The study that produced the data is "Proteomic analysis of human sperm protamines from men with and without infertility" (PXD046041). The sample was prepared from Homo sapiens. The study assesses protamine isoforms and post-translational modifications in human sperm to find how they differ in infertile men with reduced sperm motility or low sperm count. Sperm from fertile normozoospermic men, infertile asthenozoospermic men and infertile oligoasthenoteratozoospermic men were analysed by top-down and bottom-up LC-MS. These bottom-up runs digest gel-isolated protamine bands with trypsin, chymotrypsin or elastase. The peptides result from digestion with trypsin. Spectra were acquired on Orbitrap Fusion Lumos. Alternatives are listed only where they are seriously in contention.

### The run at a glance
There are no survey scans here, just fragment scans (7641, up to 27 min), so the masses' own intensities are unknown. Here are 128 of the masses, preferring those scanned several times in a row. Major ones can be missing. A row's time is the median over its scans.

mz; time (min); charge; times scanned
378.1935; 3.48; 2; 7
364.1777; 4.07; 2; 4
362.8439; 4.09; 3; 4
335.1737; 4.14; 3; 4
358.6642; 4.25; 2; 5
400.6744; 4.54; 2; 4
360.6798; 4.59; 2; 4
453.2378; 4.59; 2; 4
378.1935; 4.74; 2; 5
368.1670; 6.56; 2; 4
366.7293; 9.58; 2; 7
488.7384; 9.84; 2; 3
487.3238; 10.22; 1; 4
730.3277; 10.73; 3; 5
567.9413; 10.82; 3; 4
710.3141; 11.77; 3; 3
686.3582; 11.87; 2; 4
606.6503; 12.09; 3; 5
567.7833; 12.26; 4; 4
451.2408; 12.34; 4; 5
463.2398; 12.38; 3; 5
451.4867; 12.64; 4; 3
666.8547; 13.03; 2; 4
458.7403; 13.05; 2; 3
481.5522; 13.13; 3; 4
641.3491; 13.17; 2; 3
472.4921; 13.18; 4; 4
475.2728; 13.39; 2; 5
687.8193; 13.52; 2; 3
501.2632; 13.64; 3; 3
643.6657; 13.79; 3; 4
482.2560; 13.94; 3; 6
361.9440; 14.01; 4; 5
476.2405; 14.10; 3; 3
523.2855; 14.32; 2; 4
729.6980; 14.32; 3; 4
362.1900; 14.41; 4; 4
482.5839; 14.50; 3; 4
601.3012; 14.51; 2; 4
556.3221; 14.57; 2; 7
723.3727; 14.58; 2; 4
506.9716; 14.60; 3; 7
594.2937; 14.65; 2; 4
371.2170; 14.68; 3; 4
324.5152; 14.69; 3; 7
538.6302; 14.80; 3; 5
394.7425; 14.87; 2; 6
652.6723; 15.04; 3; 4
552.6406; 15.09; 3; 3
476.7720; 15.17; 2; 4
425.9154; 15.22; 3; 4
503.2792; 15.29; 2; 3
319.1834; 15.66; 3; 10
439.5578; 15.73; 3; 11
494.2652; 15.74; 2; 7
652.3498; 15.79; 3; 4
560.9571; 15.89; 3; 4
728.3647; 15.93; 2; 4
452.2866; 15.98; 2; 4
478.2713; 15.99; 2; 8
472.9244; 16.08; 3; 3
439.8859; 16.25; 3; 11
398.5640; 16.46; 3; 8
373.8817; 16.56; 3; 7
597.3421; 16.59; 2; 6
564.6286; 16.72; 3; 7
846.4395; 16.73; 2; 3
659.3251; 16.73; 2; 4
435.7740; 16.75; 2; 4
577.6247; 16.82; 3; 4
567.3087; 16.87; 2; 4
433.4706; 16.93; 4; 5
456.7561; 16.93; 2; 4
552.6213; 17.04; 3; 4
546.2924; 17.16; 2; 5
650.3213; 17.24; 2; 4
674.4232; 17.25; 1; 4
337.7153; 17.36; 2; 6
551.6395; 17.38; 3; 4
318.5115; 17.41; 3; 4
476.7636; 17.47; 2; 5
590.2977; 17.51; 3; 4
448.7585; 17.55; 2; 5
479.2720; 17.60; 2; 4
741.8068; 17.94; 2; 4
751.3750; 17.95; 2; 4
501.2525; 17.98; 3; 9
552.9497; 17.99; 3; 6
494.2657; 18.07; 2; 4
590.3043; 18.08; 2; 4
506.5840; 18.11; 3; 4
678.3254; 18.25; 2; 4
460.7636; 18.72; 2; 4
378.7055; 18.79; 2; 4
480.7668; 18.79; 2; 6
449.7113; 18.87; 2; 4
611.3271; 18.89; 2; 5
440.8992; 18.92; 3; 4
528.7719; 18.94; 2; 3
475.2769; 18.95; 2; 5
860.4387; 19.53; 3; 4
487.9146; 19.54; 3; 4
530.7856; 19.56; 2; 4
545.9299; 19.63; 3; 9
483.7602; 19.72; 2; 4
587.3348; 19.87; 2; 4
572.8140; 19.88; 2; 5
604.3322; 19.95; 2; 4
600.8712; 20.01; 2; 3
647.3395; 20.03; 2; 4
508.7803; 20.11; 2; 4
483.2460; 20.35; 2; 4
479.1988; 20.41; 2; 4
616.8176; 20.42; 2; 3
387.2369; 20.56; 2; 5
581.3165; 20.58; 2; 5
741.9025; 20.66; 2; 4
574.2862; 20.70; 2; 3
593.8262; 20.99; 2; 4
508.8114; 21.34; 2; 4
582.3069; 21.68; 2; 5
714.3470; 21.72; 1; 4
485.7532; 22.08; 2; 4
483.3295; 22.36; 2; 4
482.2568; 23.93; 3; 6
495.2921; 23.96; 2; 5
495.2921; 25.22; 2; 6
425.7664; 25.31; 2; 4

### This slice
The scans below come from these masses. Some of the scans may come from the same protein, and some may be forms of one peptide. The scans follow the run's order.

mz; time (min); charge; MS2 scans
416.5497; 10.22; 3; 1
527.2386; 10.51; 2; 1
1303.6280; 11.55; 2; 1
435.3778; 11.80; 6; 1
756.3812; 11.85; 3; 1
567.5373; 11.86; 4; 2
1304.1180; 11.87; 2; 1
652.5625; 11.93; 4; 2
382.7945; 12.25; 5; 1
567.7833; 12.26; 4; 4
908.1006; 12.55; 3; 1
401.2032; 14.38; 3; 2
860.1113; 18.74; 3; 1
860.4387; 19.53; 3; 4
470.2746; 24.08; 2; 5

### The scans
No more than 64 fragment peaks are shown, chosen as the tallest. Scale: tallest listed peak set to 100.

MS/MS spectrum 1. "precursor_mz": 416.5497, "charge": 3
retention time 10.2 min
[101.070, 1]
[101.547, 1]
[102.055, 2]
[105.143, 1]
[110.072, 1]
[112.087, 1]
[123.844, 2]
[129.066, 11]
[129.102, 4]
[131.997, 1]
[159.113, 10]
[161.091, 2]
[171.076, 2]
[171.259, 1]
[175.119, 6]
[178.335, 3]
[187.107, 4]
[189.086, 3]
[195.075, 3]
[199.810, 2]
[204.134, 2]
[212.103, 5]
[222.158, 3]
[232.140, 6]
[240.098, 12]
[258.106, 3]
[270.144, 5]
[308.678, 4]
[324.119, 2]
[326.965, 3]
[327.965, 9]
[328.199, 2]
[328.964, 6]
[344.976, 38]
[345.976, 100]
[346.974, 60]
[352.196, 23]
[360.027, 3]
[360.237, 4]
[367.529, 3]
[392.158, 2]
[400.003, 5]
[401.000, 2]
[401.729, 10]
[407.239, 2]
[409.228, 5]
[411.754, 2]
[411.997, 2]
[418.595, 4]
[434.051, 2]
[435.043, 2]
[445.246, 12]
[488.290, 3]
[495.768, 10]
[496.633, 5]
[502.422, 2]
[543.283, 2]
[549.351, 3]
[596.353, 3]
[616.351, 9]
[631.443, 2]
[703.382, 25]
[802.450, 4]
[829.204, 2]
Annotation: 101.070 -> immonium Q; 102.055 -> a1; 112.087 -> immonium R-17; 175.119 -> y1; 232.140 -> y2; 240.098 -> b2-18; 258.106 -> b2; 308.678 -> y6^2; 328.199 -> AQK internal; 352.196 -> y7^2; 360.237 -> y3; 401.729 -> y8^2; 445.246 -> y9^2; 488.290 -> y4; 495.768 -> y10^2; 616.351 -> y6; 703.382 -> y7; 802.450 -> y8
Top hit: EQTSVSGAQKGR
Probability correct: 0.99

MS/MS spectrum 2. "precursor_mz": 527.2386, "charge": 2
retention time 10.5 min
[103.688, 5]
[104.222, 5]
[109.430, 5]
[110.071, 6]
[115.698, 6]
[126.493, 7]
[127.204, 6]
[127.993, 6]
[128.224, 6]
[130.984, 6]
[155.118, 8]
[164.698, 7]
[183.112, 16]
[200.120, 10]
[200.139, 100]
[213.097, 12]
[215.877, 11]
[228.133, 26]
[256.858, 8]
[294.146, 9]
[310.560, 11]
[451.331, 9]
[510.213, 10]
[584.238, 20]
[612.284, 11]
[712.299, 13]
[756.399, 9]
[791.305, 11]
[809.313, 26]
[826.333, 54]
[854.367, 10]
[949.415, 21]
Annotation: 110.071 -> immonium H; 200.139 -> a2; 213.097 -> y2; 228.133 -> b2; 584.238 -> y5; 712.299 -> y6; 809.313 -> y7-17; 826.333 -> y7
Top hit: NLNQDQQHG
Probability correct: 0.99

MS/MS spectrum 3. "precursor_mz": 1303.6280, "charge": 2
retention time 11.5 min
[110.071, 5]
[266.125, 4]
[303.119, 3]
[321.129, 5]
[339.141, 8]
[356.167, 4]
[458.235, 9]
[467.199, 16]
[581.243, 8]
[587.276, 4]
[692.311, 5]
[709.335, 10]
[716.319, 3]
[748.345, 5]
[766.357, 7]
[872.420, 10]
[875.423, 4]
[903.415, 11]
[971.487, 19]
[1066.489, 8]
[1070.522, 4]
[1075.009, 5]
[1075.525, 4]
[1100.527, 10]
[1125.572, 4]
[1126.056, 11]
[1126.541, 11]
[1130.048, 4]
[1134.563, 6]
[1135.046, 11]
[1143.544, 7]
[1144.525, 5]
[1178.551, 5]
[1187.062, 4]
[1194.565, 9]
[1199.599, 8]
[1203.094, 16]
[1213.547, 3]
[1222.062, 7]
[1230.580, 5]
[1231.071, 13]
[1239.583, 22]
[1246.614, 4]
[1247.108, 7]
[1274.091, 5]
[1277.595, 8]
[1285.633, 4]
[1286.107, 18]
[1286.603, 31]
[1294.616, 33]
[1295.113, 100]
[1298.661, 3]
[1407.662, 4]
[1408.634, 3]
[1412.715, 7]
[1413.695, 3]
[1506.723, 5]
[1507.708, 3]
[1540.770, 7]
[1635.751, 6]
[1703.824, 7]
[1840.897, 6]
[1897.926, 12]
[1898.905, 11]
Annotation: 110.071 -> immonium H; 266.125 -> HQ internal; 321.129 -> b3-18; 339.141 -> b3; 458.235 -> y4; 467.199 -> b4; 581.243 -> b5; 587.276 -> y5; 692.311 -> b6-17; 709.335 -> b6; 716.319 -> y6; 748.345 -> b7-18; 766.357 -> b7; 872.420 -> y7; 875.423 -> a8; 903.415 -> b8; 971.487 -> y8; 1066.489 -> b9; 1070.522 -> y18^2; 1075.009 -> b18^2; 1100.527 -> y9; 1125.572 -> y19-18^2; 1126.056 -> y19-17^2; 1134.563 -> y19^2; 1135.046 -> b19-17^2; 1143.544 -> b19^2; 1178.551 -> b20-17^2; 1187.062 -> b20^2; 1194.565 -> y20-17^2; 1199.599 -> y10; 1203.094 -> y20^2; 1222.062 -> b21-17^2; 1230.580 -> b21^2; 1231.071 -> b21^2 iso1; 1246.614 -> y21^2; 1247.108 -> y21^2 iso1; 1294.616 -> precursor-18^2; 1295.113 -> precursor-17^2; 1298.661 -> y11; 1407.662 -> b12; 1412.715 -> y12; 1506.723 -> b13; 1540.770 -> y13; 1635.751 -> b14; 1703.824 -> y14; 1840.897 -> y15; 1897.926 -> y16
Top hit: NSHQNKGHYQNVVEVREEHSSK
Probability correct: 0.99

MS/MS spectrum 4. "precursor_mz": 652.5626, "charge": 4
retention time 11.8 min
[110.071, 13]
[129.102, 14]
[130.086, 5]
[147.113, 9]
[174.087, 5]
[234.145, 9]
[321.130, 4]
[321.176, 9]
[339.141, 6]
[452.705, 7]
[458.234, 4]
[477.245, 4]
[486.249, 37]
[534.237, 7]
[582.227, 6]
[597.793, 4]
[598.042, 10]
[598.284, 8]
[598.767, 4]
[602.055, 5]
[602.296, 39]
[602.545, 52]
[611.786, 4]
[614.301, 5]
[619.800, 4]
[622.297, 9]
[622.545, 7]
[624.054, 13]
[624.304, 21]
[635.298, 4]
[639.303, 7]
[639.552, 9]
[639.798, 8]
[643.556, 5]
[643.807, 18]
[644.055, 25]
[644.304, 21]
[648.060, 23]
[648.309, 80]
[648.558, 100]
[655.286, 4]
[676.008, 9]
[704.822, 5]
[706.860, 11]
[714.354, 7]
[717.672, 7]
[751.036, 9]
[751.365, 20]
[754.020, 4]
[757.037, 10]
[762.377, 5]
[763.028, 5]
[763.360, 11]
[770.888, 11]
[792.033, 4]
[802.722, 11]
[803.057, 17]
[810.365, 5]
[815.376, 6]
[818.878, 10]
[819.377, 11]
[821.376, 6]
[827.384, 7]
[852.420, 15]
Compared with scan 3, this peptide measures about 0.98 Da heavier. The peaks in common include that scan's b3 and y4. Moved by the same mass: scan 3's b5 to 582.227.
Annotation: 110.071 -> immonium H; 129.102 -> y1-18; 130.086 -> y1-17; 147.113 -> y1; 174.087 -> a2; 234.145 -> y2; 321.130 -> b3-18; 321.176 -> y3; 339.141 -> b3; 452.705 -> b8^2; 458.234 -> y4; 477.245 -> y8-18^2; 486.249 -> y8^2; 534.237 -> b9^2; 582.227 -> b5; 602.296 -> y20^4; 602.545 -> y20^4 iso1; 614.301 -> y15^3; 624.054 -> y21^4; 624.304 -> y21^4 iso1; 648.060 -> precursor-18^4; 648.309 -> precursor-17^4; 648.558 -> precursor-17^4 iso1; 655.286 -> b11^2; 676.008 -> y17^3; 704.822 -> b12^2; 706.860 -> y12^2; 714.354 -> y18^3; 757.037 -> y19^3; 762.377 -> y13-17^2; 763.028 -> b19^3; 763.360 -> b19^3 iso1; 770.888 -> y13^2; 792.033 -> b20^3; 802.722 -> y20^3; 803.057 -> y20^3 iso1; 810.365 -> b14-17^2; 818.878 -> b14^2; 819.377 -> b14^2 iso1; 852.420 -> y14^2
Top hit: NSHQN(+0.98)KGHYQNVVEVREEHSSK
Probability correct: 0.70
Close rivals: NSHQ(+0.98)NKGHYQNVVEVREEHSSK 0.25
The peaks do not settle the modification site.

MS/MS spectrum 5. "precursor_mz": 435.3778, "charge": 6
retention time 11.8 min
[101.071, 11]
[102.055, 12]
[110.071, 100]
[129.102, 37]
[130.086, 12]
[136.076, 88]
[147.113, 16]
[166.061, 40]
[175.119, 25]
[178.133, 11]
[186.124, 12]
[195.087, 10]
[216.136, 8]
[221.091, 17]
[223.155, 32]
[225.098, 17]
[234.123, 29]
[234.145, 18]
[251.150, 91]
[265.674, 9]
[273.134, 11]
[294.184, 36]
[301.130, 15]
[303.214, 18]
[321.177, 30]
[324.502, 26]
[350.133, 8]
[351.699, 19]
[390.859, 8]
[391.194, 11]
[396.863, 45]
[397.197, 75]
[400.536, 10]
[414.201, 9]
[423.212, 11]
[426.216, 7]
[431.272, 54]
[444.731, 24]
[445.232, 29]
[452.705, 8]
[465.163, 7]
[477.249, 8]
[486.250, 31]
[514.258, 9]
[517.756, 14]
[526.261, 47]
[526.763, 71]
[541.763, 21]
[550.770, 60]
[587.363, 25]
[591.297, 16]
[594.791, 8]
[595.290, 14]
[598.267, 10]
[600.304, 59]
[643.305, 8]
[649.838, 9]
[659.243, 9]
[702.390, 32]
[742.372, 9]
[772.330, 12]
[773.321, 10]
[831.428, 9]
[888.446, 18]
Annotation: 101.071 -> immonium Q; 102.055 -> immonium E; 110.071 -> immonium H; 129.102 -> y1-18; 130.086 -> y1-17; 136.076 -> immonium Y; 147.113 -> y1; 216.136 -> y2-18; 234.145 -> y2; 321.177 -> y3; 324.502 -> y8^3; 400.536 -> y10^3; 452.705 -> b8^2; 477.249 -> y8-18^2; 486.250 -> y8^2; 514.258 -> y13^3; 541.763 -> y9-18^2; 550.770 -> y9^2; 591.297 -> y10-18^2; 598.267 -> b10^2; 600.304 -> y10^2; 649.838 -> y11^2
Top hit: N(+0.98)SHQNKGHYQNVVEVREEHSSK
Probability correct: 0.35
Close rivals: NSHQN(+0.98)KGHYQNVVEVREEHSSK 0.30; NSHQ(+0.98)NKGHYQNVVEVREEHSSK 0.15
The peaks do not settle the modification site.

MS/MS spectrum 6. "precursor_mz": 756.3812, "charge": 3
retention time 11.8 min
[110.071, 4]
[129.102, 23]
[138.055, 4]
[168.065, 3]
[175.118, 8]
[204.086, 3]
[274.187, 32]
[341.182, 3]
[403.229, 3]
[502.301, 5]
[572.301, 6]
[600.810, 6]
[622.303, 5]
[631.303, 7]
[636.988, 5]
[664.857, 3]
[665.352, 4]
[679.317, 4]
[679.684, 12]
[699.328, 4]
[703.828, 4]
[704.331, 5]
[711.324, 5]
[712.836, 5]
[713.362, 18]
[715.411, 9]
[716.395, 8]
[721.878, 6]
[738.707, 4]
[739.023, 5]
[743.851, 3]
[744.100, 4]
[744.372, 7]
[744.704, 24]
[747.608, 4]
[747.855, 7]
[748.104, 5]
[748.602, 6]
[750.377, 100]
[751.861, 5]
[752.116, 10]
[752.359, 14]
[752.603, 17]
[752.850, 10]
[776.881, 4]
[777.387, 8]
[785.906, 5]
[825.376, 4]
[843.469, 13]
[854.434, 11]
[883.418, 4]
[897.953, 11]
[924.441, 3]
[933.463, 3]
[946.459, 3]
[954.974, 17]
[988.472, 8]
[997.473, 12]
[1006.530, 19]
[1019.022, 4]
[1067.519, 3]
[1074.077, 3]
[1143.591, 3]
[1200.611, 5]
Annotation: 110.071 -> immonium H; 175.118 -> y1; 274.187 -> y2; 341.182 -> b3-18; 403.229 -> y3; 502.301 -> y4; 572.301 -> y9^2; 600.810 -> y10^2; 622.303 -> b11-18^2; 631.303 -> b11^2; 636.988 -> y16^3; 664.857 -> y11^2; 665.352 -> y11^2 iso1; 679.317 -> b6-18; 679.684 -> y17^3; 703.828 -> b12-18^2; 704.331 -> b12-17^2; 712.836 -> b12^2; 713.362 -> y12-17^2; 715.411 -> y6; 721.878 -> y12^2; 750.377 -> precursor-18^3; 777.387 -> y13-17^2; 785.906 -> y13^2; 825.376 -> b7; 843.469 -> y7; 854.434 -> y14^2; 883.418 -> b15^2; 897.953 -> y15^2; 924.441 -> b16-17^2; 946.459 -> y16-17^2; 954.974 -> y16^2; 988.472 -> b17-18^2; 997.473 -> b17^2; 1006.530 -> y8; 1019.022 -> y17^2; 1067.519 -> b9; 1143.591 -> y9; 1200.611 -> y10
Top hit: ETKNSHQNKGHYQNVVEVR
Probability correct: 0.99

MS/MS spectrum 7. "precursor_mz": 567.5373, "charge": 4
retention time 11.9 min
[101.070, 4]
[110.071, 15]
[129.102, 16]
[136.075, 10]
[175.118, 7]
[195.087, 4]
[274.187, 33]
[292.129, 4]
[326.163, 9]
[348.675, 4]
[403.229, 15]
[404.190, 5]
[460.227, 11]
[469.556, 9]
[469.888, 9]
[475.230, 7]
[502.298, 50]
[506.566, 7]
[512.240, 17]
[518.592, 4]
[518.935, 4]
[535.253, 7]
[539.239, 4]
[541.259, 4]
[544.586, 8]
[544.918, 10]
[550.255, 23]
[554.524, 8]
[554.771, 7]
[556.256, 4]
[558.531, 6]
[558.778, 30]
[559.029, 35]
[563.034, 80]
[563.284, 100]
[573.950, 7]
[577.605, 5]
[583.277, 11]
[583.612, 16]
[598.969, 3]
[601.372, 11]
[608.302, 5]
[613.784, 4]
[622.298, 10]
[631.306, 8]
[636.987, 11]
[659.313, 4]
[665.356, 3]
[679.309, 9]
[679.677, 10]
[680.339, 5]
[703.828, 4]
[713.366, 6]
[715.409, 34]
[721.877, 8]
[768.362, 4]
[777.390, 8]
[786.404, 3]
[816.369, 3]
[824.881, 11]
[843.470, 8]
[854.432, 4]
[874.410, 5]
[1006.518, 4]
The same neutral mass as scan 6, in a different charge state and at about the same time. The peaks in common include that scan's y4, y6, y7, y8, y12^2, y14^2, y16^3 and y17^3.
Annotation: 101.070 -> immonium Q; 110.071 -> immonium H; 136.075 -> immonium Y; 175.118 -> y1; 195.087 -> GH internal; 274.187 -> y2; 292.129 -> YQ internal; 403.229 -> y3; 404.190 -> b7-18^2; 502.298 -> y4; 556.256 -> b14^3; 563.034 -> precursor-18^4; 563.284 -> precursor-17^4; 598.969 -> y15^3; 601.372 -> y5; 622.298 -> b16^3; 631.306 -> b11^2; 636.987 -> y16^3; 679.309 -> b6-18; 679.677 -> y17^3; 703.828 -> b12-18^2; 713.366 -> y18^3; 715.409 -> y6; 721.877 -> y12^2; 768.362 -> b13-17^2; 777.390 -> y13-17^2; 824.881 -> b14-18^2; 843.470 -> y7; 854.432 -> y14^2; 874.410 -> b15-18^2; 1006.518 -> y8
Top hit: ETKNSHQNKGHYQNVVEVR
Probability correct: 0.99

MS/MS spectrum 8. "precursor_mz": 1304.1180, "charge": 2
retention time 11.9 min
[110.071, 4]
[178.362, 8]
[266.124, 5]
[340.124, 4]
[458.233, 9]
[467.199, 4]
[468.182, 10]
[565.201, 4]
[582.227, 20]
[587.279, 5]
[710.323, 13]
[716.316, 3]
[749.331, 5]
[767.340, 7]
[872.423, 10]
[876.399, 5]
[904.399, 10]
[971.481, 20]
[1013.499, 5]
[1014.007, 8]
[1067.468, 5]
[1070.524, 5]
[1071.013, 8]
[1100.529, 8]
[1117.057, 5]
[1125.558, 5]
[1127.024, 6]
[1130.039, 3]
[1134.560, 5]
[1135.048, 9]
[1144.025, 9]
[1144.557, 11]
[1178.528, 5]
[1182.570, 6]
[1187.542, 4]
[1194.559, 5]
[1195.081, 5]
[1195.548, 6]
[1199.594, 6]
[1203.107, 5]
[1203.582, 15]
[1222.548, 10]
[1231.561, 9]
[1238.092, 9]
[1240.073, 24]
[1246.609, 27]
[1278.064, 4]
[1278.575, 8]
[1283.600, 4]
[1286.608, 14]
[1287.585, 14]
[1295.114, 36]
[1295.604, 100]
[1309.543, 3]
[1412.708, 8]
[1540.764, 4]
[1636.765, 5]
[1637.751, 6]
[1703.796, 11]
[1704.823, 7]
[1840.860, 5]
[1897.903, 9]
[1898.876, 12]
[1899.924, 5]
Against scan 3, the neutral mass is about 0.98 Da heavier. Shared peaks include scan 3's y12, y13, y15, y16, y18^2, y19^2, y20^2 and y21^2. Shifted by that mass: scan 3's b3 to 340.124, b4 to 468.182, b5 to 582.227, b6 to 710.323, b7 to 767.340.
Annotation: 110.071 -> immonium H; 266.124 -> HQ internal; 340.124 -> b3; 458.233 -> y4; 467.199 -> SHQN internal; 468.182 -> b4; 565.201 -> b5-17; 582.227 -> b5; 587.279 -> y5; 710.323 -> b6; 716.316 -> y6; 749.331 -> b7-18; 767.340 -> b7; 872.423 -> y7; 876.399 -> a8; 904.399 -> b8; 971.481 -> y8; 1013.499 -> y17^2; 1014.007 -> y17^2 iso1; 1067.468 -> b9; 1070.524 -> y18^2; 1100.529 -> y9; 1125.558 -> y19-18^2; 1134.560 -> y19^2; 1135.048 -> b19-18^2; 1144.025 -> b19^2; 1178.528 -> b20-18^2; 1182.570 -> y10-17; 1187.542 -> b20^2; 1194.559 -> y20-17^2; 1199.594 -> y10; 1203.107 -> y20^2; 1222.548 -> b21-17^2; 1238.092 -> y21-17^2; 1246.609 -> y21^2; 1295.114 -> precursor-18^2; 1295.604 -> precursor-17^2; 1309.543 -> b11; 1412.708 -> y12; 1540.764 -> y13; 1636.765 -> b14; 1840.860 -> y15; 1897.903 -> y16
Top hit: N(+0.98)SHQNKGHYQNVVEVREEHSSK
Probability correct: 0.90

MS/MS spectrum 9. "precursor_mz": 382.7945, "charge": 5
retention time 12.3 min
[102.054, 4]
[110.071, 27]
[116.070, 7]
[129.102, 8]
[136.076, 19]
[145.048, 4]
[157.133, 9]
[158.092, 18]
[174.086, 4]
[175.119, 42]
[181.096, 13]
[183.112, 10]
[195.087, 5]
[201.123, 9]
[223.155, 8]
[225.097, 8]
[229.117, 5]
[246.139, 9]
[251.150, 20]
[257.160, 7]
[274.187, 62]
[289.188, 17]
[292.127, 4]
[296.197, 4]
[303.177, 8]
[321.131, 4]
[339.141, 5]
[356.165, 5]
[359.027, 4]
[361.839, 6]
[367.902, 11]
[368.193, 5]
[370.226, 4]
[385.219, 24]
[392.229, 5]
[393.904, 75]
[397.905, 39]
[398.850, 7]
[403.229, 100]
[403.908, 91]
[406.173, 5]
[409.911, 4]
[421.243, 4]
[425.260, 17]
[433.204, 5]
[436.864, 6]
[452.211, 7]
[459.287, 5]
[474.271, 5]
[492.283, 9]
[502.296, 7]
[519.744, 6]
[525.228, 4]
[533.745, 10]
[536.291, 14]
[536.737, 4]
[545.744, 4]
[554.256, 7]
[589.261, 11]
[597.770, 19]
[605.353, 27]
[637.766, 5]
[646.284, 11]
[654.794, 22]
Annotation: 102.054 -> immonium E; 110.071 -> immonium H; 136.076 -> immonium Y; 158.092 -> y1-17; 174.086 -> a2; 175.119 -> y1; 195.087 -> GH internal; 201.123 -> VE-28 internal; 225.097 -> b4-18^2; 229.117 -> VE internal; 257.160 -> y2-17; 274.187 -> y2; 292.127 -> YQ internal; 321.131 -> b3-18; 339.141 -> b3; 356.165 -> b9^3; 385.219 -> y3-18; 398.850 -> b10^3; 403.229 -> y3; 406.173 -> YQN internal; 436.864 -> b11^3; 452.211 -> b8^2; 502.296 -> y4; 525.228 -> b9-17^2; 533.745 -> b9^2; 589.261 -> b10-17^2; 597.770 -> b10^2; 646.284 -> b11-17^2; 654.794 -> b11^2
Top hit: NSHQNKGHYQNVVEVR with an M+1 precursor
Probability correct: 0.99

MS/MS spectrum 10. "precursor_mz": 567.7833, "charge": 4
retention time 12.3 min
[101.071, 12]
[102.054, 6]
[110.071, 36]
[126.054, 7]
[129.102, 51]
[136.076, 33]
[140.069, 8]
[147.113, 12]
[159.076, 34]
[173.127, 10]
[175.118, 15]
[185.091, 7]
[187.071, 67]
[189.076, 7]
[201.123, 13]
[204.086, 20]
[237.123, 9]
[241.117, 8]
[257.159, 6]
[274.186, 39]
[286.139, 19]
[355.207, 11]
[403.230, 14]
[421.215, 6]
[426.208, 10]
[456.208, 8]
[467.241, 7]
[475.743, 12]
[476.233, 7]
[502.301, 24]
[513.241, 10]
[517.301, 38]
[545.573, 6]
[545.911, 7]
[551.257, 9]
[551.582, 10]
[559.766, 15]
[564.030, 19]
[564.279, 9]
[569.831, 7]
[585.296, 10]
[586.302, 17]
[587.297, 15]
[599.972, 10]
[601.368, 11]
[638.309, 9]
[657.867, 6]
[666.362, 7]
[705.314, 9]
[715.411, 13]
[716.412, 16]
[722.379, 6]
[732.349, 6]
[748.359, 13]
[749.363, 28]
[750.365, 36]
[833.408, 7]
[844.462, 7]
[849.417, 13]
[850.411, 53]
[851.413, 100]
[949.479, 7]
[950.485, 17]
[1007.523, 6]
Compared with scan 6, this peptide measures about 0.98 Da heavier. The peaks in common include that scan's y1, y2, y3, y4 and y6. Shifted by that mass, divided by the ion's charge: scan 6's y7 to 844.462, y8 to 1007.523, y12^2 to 722.379.
Annotation: 101.071 -> immonium Q; 102.054 -> a1; 110.071 -> immonium H; 136.076 -> immonium Y; 175.118 -> y1; 237.123 -> b4^2; 257.159 -> y2-17; 274.186 -> y2; 403.230 -> y3; 456.208 -> b4-17; 467.241 -> KNSH internal; 502.301 -> y4; 564.279 -> y9-17^2; 601.368 -> y5; 715.411 -> y6; 722.379 -> y12^2; 844.462 -> y7; 1007.523 -> y8
Top hit: ETKNSHQNKGHYQ(+0.98)NVVEVR
Probability correct: 0.85
Close rivals: ETKNSHQN(+0.98)KGHYQNVVEVR 0.05
The peaks do not settle the modification site.

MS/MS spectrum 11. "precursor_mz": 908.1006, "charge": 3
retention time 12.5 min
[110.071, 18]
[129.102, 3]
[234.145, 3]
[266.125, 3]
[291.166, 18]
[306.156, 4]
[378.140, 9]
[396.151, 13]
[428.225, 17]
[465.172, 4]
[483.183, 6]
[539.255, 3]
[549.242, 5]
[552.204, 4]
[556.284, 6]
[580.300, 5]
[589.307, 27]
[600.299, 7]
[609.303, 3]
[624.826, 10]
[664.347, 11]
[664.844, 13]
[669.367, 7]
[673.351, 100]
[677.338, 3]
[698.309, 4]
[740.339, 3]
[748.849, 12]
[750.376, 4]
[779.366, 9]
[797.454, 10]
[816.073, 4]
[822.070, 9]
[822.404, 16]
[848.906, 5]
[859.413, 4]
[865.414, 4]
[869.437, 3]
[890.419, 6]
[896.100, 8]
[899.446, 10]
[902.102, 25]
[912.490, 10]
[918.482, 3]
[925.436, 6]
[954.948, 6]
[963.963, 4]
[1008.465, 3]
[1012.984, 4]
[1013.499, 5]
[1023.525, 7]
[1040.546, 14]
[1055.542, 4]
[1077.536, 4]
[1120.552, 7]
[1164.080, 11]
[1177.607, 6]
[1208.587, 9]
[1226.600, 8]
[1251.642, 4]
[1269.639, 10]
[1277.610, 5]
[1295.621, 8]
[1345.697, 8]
Annotation: 110.071 -> immonium H; 129.102 -> y1-18; 234.145 -> y2; 266.125 -> HQ internal; 291.166 -> y3; 306.156 -> PAH internal; 378.140 -> b3-18; 396.151 -> b3; 428.225 -> y4; 465.172 -> b4-18; 483.183 -> b4; 539.255 -> y5-17; 549.242 -> PAHQD internal; 552.204 -> b5-18; 556.284 -> y5; 580.300 -> y10-18^2; 589.307 -> y10^2; 624.826 -> y11^2; 664.347 -> y12-18^2; 664.844 -> y12-17^2; 669.367 -> y6; 673.351 -> y12^2; 677.338 -> PAHQDK internal; 698.309 -> b6; 740.339 -> y13-17^2; 748.849 -> y13^2; 779.366 -> b7-18; 822.070 -> y22^3; 822.404 -> y22^3 iso1; 848.906 -> y15^2; 890.419 -> y16-18^2; 902.102 -> precursor-18^3; 912.490 -> y8; 925.436 -> b8; 954.948 -> y17-17^2; 1008.465 -> b9-18; 1023.525 -> y9-17; 1040.546 -> y9; 1120.552 -> y20^2; 1164.080 -> y21^2; 1177.607 -> y10; 1208.587 -> b11-18; 1226.600 -> b11; 1345.697 -> y12
Top hit: EEHSSKVQTSLC(+47.98)PAHQDKLQHGSK
Probability correct: 0.90

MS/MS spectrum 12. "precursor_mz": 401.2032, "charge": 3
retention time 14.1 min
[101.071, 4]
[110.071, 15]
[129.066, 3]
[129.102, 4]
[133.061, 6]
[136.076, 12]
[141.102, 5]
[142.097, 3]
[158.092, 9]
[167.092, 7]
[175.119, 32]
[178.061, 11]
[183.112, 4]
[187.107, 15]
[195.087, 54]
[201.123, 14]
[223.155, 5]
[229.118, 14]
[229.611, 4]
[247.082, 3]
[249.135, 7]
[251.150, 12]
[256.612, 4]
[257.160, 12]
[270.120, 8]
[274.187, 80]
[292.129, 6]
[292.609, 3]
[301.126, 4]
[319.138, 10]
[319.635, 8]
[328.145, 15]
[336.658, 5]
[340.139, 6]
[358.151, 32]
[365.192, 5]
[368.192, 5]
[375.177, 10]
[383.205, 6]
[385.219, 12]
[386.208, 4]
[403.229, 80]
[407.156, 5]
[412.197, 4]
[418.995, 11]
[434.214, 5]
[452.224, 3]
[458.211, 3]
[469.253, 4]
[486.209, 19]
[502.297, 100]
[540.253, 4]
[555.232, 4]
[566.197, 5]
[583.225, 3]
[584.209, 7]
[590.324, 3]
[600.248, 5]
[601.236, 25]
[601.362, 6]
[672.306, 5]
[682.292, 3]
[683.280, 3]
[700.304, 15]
Compared with scan 10, this peptide measures about 1066.52 Da lighter. Recurring here: that scan's y1, y2, y3, y4 and y5.
Annotation: 101.071 -> immonium Q; 110.071 -> immonium H; 136.076 -> immonium Y; 158.092 -> y1-17; 167.092 -> a2; 175.119 -> y1; 195.087 -> b2; 201.123 -> VE-28 internal; 229.118 -> VE internal; 257.160 -> y2-17; 274.187 -> y2; 292.129 -> YQ internal; 292.609 -> b5-17^2; 340.139 -> b3-18; 358.151 -> b3; 385.219 -> y3-18; 403.229 -> y3; 407.156 -> YQN(+0.98) internal; 458.211 -> a4; 486.209 -> b4; 502.297 -> y4; 583.225 -> b5-18; 584.209 -> b5-17; 601.236 -> b5; 601.362 -> y5; 672.306 -> a6; 682.292 -> b6-18; 683.280 -> b6-17; 700.304 -> b6
Top hit: GHYQN(+0.98)VVEVR
Probability correct: 0.95
Close rivals: GHYQ(+0.98)NVVEVR 0.05
The peaks do not settle the modification site.

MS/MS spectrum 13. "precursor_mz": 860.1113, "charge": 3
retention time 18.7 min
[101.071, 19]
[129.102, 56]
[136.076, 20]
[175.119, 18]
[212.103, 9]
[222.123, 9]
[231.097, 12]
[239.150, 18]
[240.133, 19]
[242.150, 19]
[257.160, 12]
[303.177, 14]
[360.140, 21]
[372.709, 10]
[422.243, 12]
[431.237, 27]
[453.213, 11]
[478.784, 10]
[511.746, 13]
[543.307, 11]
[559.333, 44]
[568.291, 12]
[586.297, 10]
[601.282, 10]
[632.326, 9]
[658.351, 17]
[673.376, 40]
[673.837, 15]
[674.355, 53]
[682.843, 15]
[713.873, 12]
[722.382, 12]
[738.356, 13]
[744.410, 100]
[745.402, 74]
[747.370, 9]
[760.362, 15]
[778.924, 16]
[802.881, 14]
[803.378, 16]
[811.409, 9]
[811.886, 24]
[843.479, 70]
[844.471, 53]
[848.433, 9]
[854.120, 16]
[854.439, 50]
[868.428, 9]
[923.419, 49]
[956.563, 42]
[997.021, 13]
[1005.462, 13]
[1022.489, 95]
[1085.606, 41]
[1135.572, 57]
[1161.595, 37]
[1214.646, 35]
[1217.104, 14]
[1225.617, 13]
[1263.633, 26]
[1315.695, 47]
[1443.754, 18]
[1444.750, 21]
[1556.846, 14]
Annotation: 101.071 -> immonium Q; 136.076 -> immonium Y; 175.119 -> y1; 231.097 -> TE internal; 239.150 -> b2-18; 240.133 -> b2-17; 242.150 -> LQ internal; 257.160 -> b2; 303.177 -> y2; 360.140 -> TEE internal; 372.709 -> y6^2; 422.243 -> y7^2; 431.237 -> y3; 453.213 -> b9-18^2; 478.784 -> y8^2; 511.746 -> b10^2; 543.307 -> y9^2; 559.333 -> y4; 568.291 -> b11^2; 586.297 -> b6; 632.326 -> b12^2; 658.351 -> y11^2; 673.376 -> y5; 673.837 -> b13-18^2; 682.843 -> b13^2; 713.873 -> y12-17^2; 722.382 -> y12^2; 738.356 -> b14-18^2; 744.410 -> y6; 747.370 -> b14^2; 760.362 -> b8; 778.924 -> y13^2; 802.881 -> b15-18^2; 803.378 -> b15-17^2; 811.886 -> b15^2; 843.479 -> y7; 854.439 -> precursor-17^3; 868.428 -> b16^2; 923.419 -> b9; 956.563 -> y8; 997.021 -> y17^2; 1005.462 -> b10-17; 1022.489 -> b10; 1085.606 -> y9; 1135.572 -> b11; 1161.595 -> y21^2; 1214.646 -> y10; 1217.104 -> y22-17^2; 1225.617 -> y22^2; 1263.633 -> b12; 1315.695 -> y11; 1443.754 -> y12; 1444.750 -> y12 iso1; 1556.846 -> y13
Top hit: KQGGSQSSYVLQTEELVANKQQR
Probability correct: 0.99

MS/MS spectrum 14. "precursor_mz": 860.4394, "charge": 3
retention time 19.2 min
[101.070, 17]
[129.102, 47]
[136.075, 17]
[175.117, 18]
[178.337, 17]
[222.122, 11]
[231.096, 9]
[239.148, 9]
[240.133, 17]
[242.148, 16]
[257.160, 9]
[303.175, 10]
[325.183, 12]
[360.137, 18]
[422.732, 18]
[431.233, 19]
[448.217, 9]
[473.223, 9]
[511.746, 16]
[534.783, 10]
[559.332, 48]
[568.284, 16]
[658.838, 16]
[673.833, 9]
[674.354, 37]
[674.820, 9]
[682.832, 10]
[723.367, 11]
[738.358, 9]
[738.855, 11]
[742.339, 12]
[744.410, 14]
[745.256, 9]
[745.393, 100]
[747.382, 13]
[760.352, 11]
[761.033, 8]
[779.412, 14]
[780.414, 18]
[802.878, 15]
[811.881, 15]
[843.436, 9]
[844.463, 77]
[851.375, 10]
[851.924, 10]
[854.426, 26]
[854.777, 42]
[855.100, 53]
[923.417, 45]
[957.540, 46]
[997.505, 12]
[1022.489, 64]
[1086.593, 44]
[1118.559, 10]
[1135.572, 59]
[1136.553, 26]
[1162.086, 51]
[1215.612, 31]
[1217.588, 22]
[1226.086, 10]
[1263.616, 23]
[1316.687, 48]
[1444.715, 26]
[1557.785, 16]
Against scan 13, the neutral mass is about 0.98 Da heavier. Recurring here: that scan's b11^2, b12, b13^2, b15^2, y1, y2, y3 and y4. Moved by the same mass, divided by the ion's charge: that scan's y5 to 674.354, y6 to 745.393, y7 to 844.463, y7^2 to 422.732, y8 to 957.540.
Annotation: 101.070 -> immonium Q; 136.075 -> immonium Y; 175.117 -> y1; 231.096 -> TE internal; 239.148 -> b2-18; 240.133 -> b2-17; 242.148 -> LQ internal; 257.160 -> b2; 303.175 -> y2; 360.137 -> TEE internal; 422.732 -> y7^2; 431.233 -> y3; 473.223 -> TEEL internal; 511.746 -> b10^2; 534.783 -> y9-18^2; 559.332 -> y4; 568.284 -> b11^2; 658.838 -> y11^2; 673.833 -> b13-18^2; 674.354 -> y5; 682.832 -> b13^2; 738.358 -> b14-18^2; 738.855 -> b14-17^2; 742.339 -> b8-18; 745.393 -> y6; 760.352 -> b8; 779.412 -> y13^2; 802.878 -> b15-18^2; 811.881 -> b15^2; 844.463 -> y7; 854.426 -> precursor-18^3; 854.777 -> precursor-17^3; 923.417 -> b9; 957.540 -> y8; 997.505 -> y17^2; 1022.489 -> b10; 1086.593 -> y9; 1118.559 -> b11-17; 1135.572 -> b11; 1162.086 -> y21^2; 1215.612 -> y10; 1217.588 -> y22-17^2; 1226.086 -> y22^2; 1263.616 -> b12; 1316.687 -> y11; 1444.715 -> y12; 1557.785 -> y13
Top hit: KQGGSQSSYVLQTEELVAN(+0.98)KQQR
Probability correct: 0.99

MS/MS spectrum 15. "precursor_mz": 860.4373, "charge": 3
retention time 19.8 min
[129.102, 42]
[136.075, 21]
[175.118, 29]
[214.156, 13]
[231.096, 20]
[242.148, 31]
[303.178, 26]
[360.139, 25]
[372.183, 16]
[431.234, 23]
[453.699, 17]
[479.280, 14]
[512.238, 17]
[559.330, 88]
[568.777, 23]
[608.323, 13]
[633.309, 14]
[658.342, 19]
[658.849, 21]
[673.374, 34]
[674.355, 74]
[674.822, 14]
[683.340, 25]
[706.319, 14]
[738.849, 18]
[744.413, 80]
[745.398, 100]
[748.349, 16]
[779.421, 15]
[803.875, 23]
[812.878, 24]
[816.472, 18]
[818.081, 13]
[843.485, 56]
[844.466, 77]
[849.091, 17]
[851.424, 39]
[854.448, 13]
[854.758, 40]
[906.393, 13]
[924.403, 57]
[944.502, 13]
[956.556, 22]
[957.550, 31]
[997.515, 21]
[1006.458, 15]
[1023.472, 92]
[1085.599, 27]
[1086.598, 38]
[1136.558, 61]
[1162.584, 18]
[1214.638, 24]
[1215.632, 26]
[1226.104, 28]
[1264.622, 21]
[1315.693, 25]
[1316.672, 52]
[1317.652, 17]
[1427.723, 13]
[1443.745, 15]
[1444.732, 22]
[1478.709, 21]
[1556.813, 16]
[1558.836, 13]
Same precursor as scan 14. A modification may sit on another residue here, which would move the fragments between the two sites. Shared peaks include that scan's y1, y2, y3, y4 and y22^2.
Annotation: 136.075 -> immonium Y; 175.118 -> y1; 214.156 -> LQ-28 internal; 231.096 -> TE internal; 242.148 -> LQ internal; 303.178 -> y2; 360.139 -> TEE internal; 372.183 -> b4; 431.234 -> y3; 453.699 -> b9-18^2; 512.238 -> b10^2; 559.330 -> y4; 568.777 -> b11^2; 658.342 -> y11^2; 658.849 -> y11^2 iso1; 673.374 -> y5; 674.822 -> b13-17^2; 683.340 -> b13^2; 738.849 -> b14-18^2; 744.413 -> y6; 803.875 -> b15-17^2; 843.485 -> y7; 854.448 -> precursor-18^3; 854.758 -> precursor-17^3; 906.393 -> b9-18; 924.403 -> b9; 944.502 -> y16-18^2; 956.556 -> y8; 1006.458 -> b10-17; 1023.472 -> b10; 1085.599 -> y9; 1136.558 -> b11; 1214.638 -> y10; 1215.632 -> y10 iso1; 1226.104 -> y22^2; 1264.622 -> b12; 1315.693 -> y11; 1443.745 -> y12; 1556.813 -> y13
Top hit: KQ(+0.98)GGSQSSYVLQTEELVANKQQR
Probability correct: 0.60
Close rivals: KQGGSQ(+0.98)SSYVLQTEELVANKQQR 0.25
The peaks do not settle the modification site.

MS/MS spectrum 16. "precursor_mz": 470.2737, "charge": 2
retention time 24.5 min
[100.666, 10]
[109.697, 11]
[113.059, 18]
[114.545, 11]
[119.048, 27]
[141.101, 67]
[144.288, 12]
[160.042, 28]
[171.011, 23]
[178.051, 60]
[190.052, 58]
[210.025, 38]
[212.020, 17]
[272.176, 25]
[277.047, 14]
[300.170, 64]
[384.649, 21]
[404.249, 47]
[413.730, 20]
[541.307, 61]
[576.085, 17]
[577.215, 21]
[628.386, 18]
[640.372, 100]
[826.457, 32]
Annotation: 272.176 -> a2; 300.170 -> b2; 404.249 -> y4; 413.730 -> y7^2; 541.307 -> y5; 640.372 -> y6; 826.457 -> y7
Top hit: LWVHGLSK
Probability correct: 0.99

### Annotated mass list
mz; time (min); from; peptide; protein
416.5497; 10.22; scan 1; EQTSVSGAQKGR; SEMG1
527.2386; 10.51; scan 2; NLNQDQQHG; SEMG1
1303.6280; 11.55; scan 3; NSHQNKGHYQNVVEVREEHSSK; SEMG1
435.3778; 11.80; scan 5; N(+0.98)SHQNKGHYQNVVEVREEHSSK (only a guess); SEMG1, if the peptide is right
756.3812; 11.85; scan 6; ETKNSHQNKGHYQNVVEVR; SEMG1
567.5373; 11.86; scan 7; ETKNSHQNKGHYQNVVEVR; SEMG1
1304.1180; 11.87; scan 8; N(+0.98)SHQNKGHYQNVVEVREEHSSK; SEMG1
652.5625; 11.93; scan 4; NSHQN(+0.98)KGHYQNVVEVREEHSSK (site uncertain); SEMG1
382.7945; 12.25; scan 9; NSHQNKGHYQNVVEVR with an M+1 precursor; SEMG1
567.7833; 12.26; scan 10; ETKNSHQNKGHYQ(+0.98)NVVEVR (site uncertain); SEMG1
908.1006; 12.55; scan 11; EEHSSKVQTSLC(+47.98)PAHQDKLQHGSK; SEMG1
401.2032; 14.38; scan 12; GHYQN(+0.98)VVEVR (site uncertain); SEMG1
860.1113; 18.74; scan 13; KQGGSQSSYVLQTEELVANKQQR; SEMG1
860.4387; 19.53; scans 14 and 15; KQGGSQSSYVLQTEELVAN(+0.98)KQQR; SEMG1
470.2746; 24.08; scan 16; LWVHGLSK; SEMG1 (or a close relative)

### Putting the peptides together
- Scans 1, 2, 3, 4, 6, 7, 8, 9, 10, 11, 12, 13, 14, 15 and 16: 9 peptides of Semenogelin-1 (SEMG1, P04279). These scans cover residues 166-251 and 272-280 of its 462 residues. 1 of the peptides could also come from a close relative. Scan 5 may belong here too.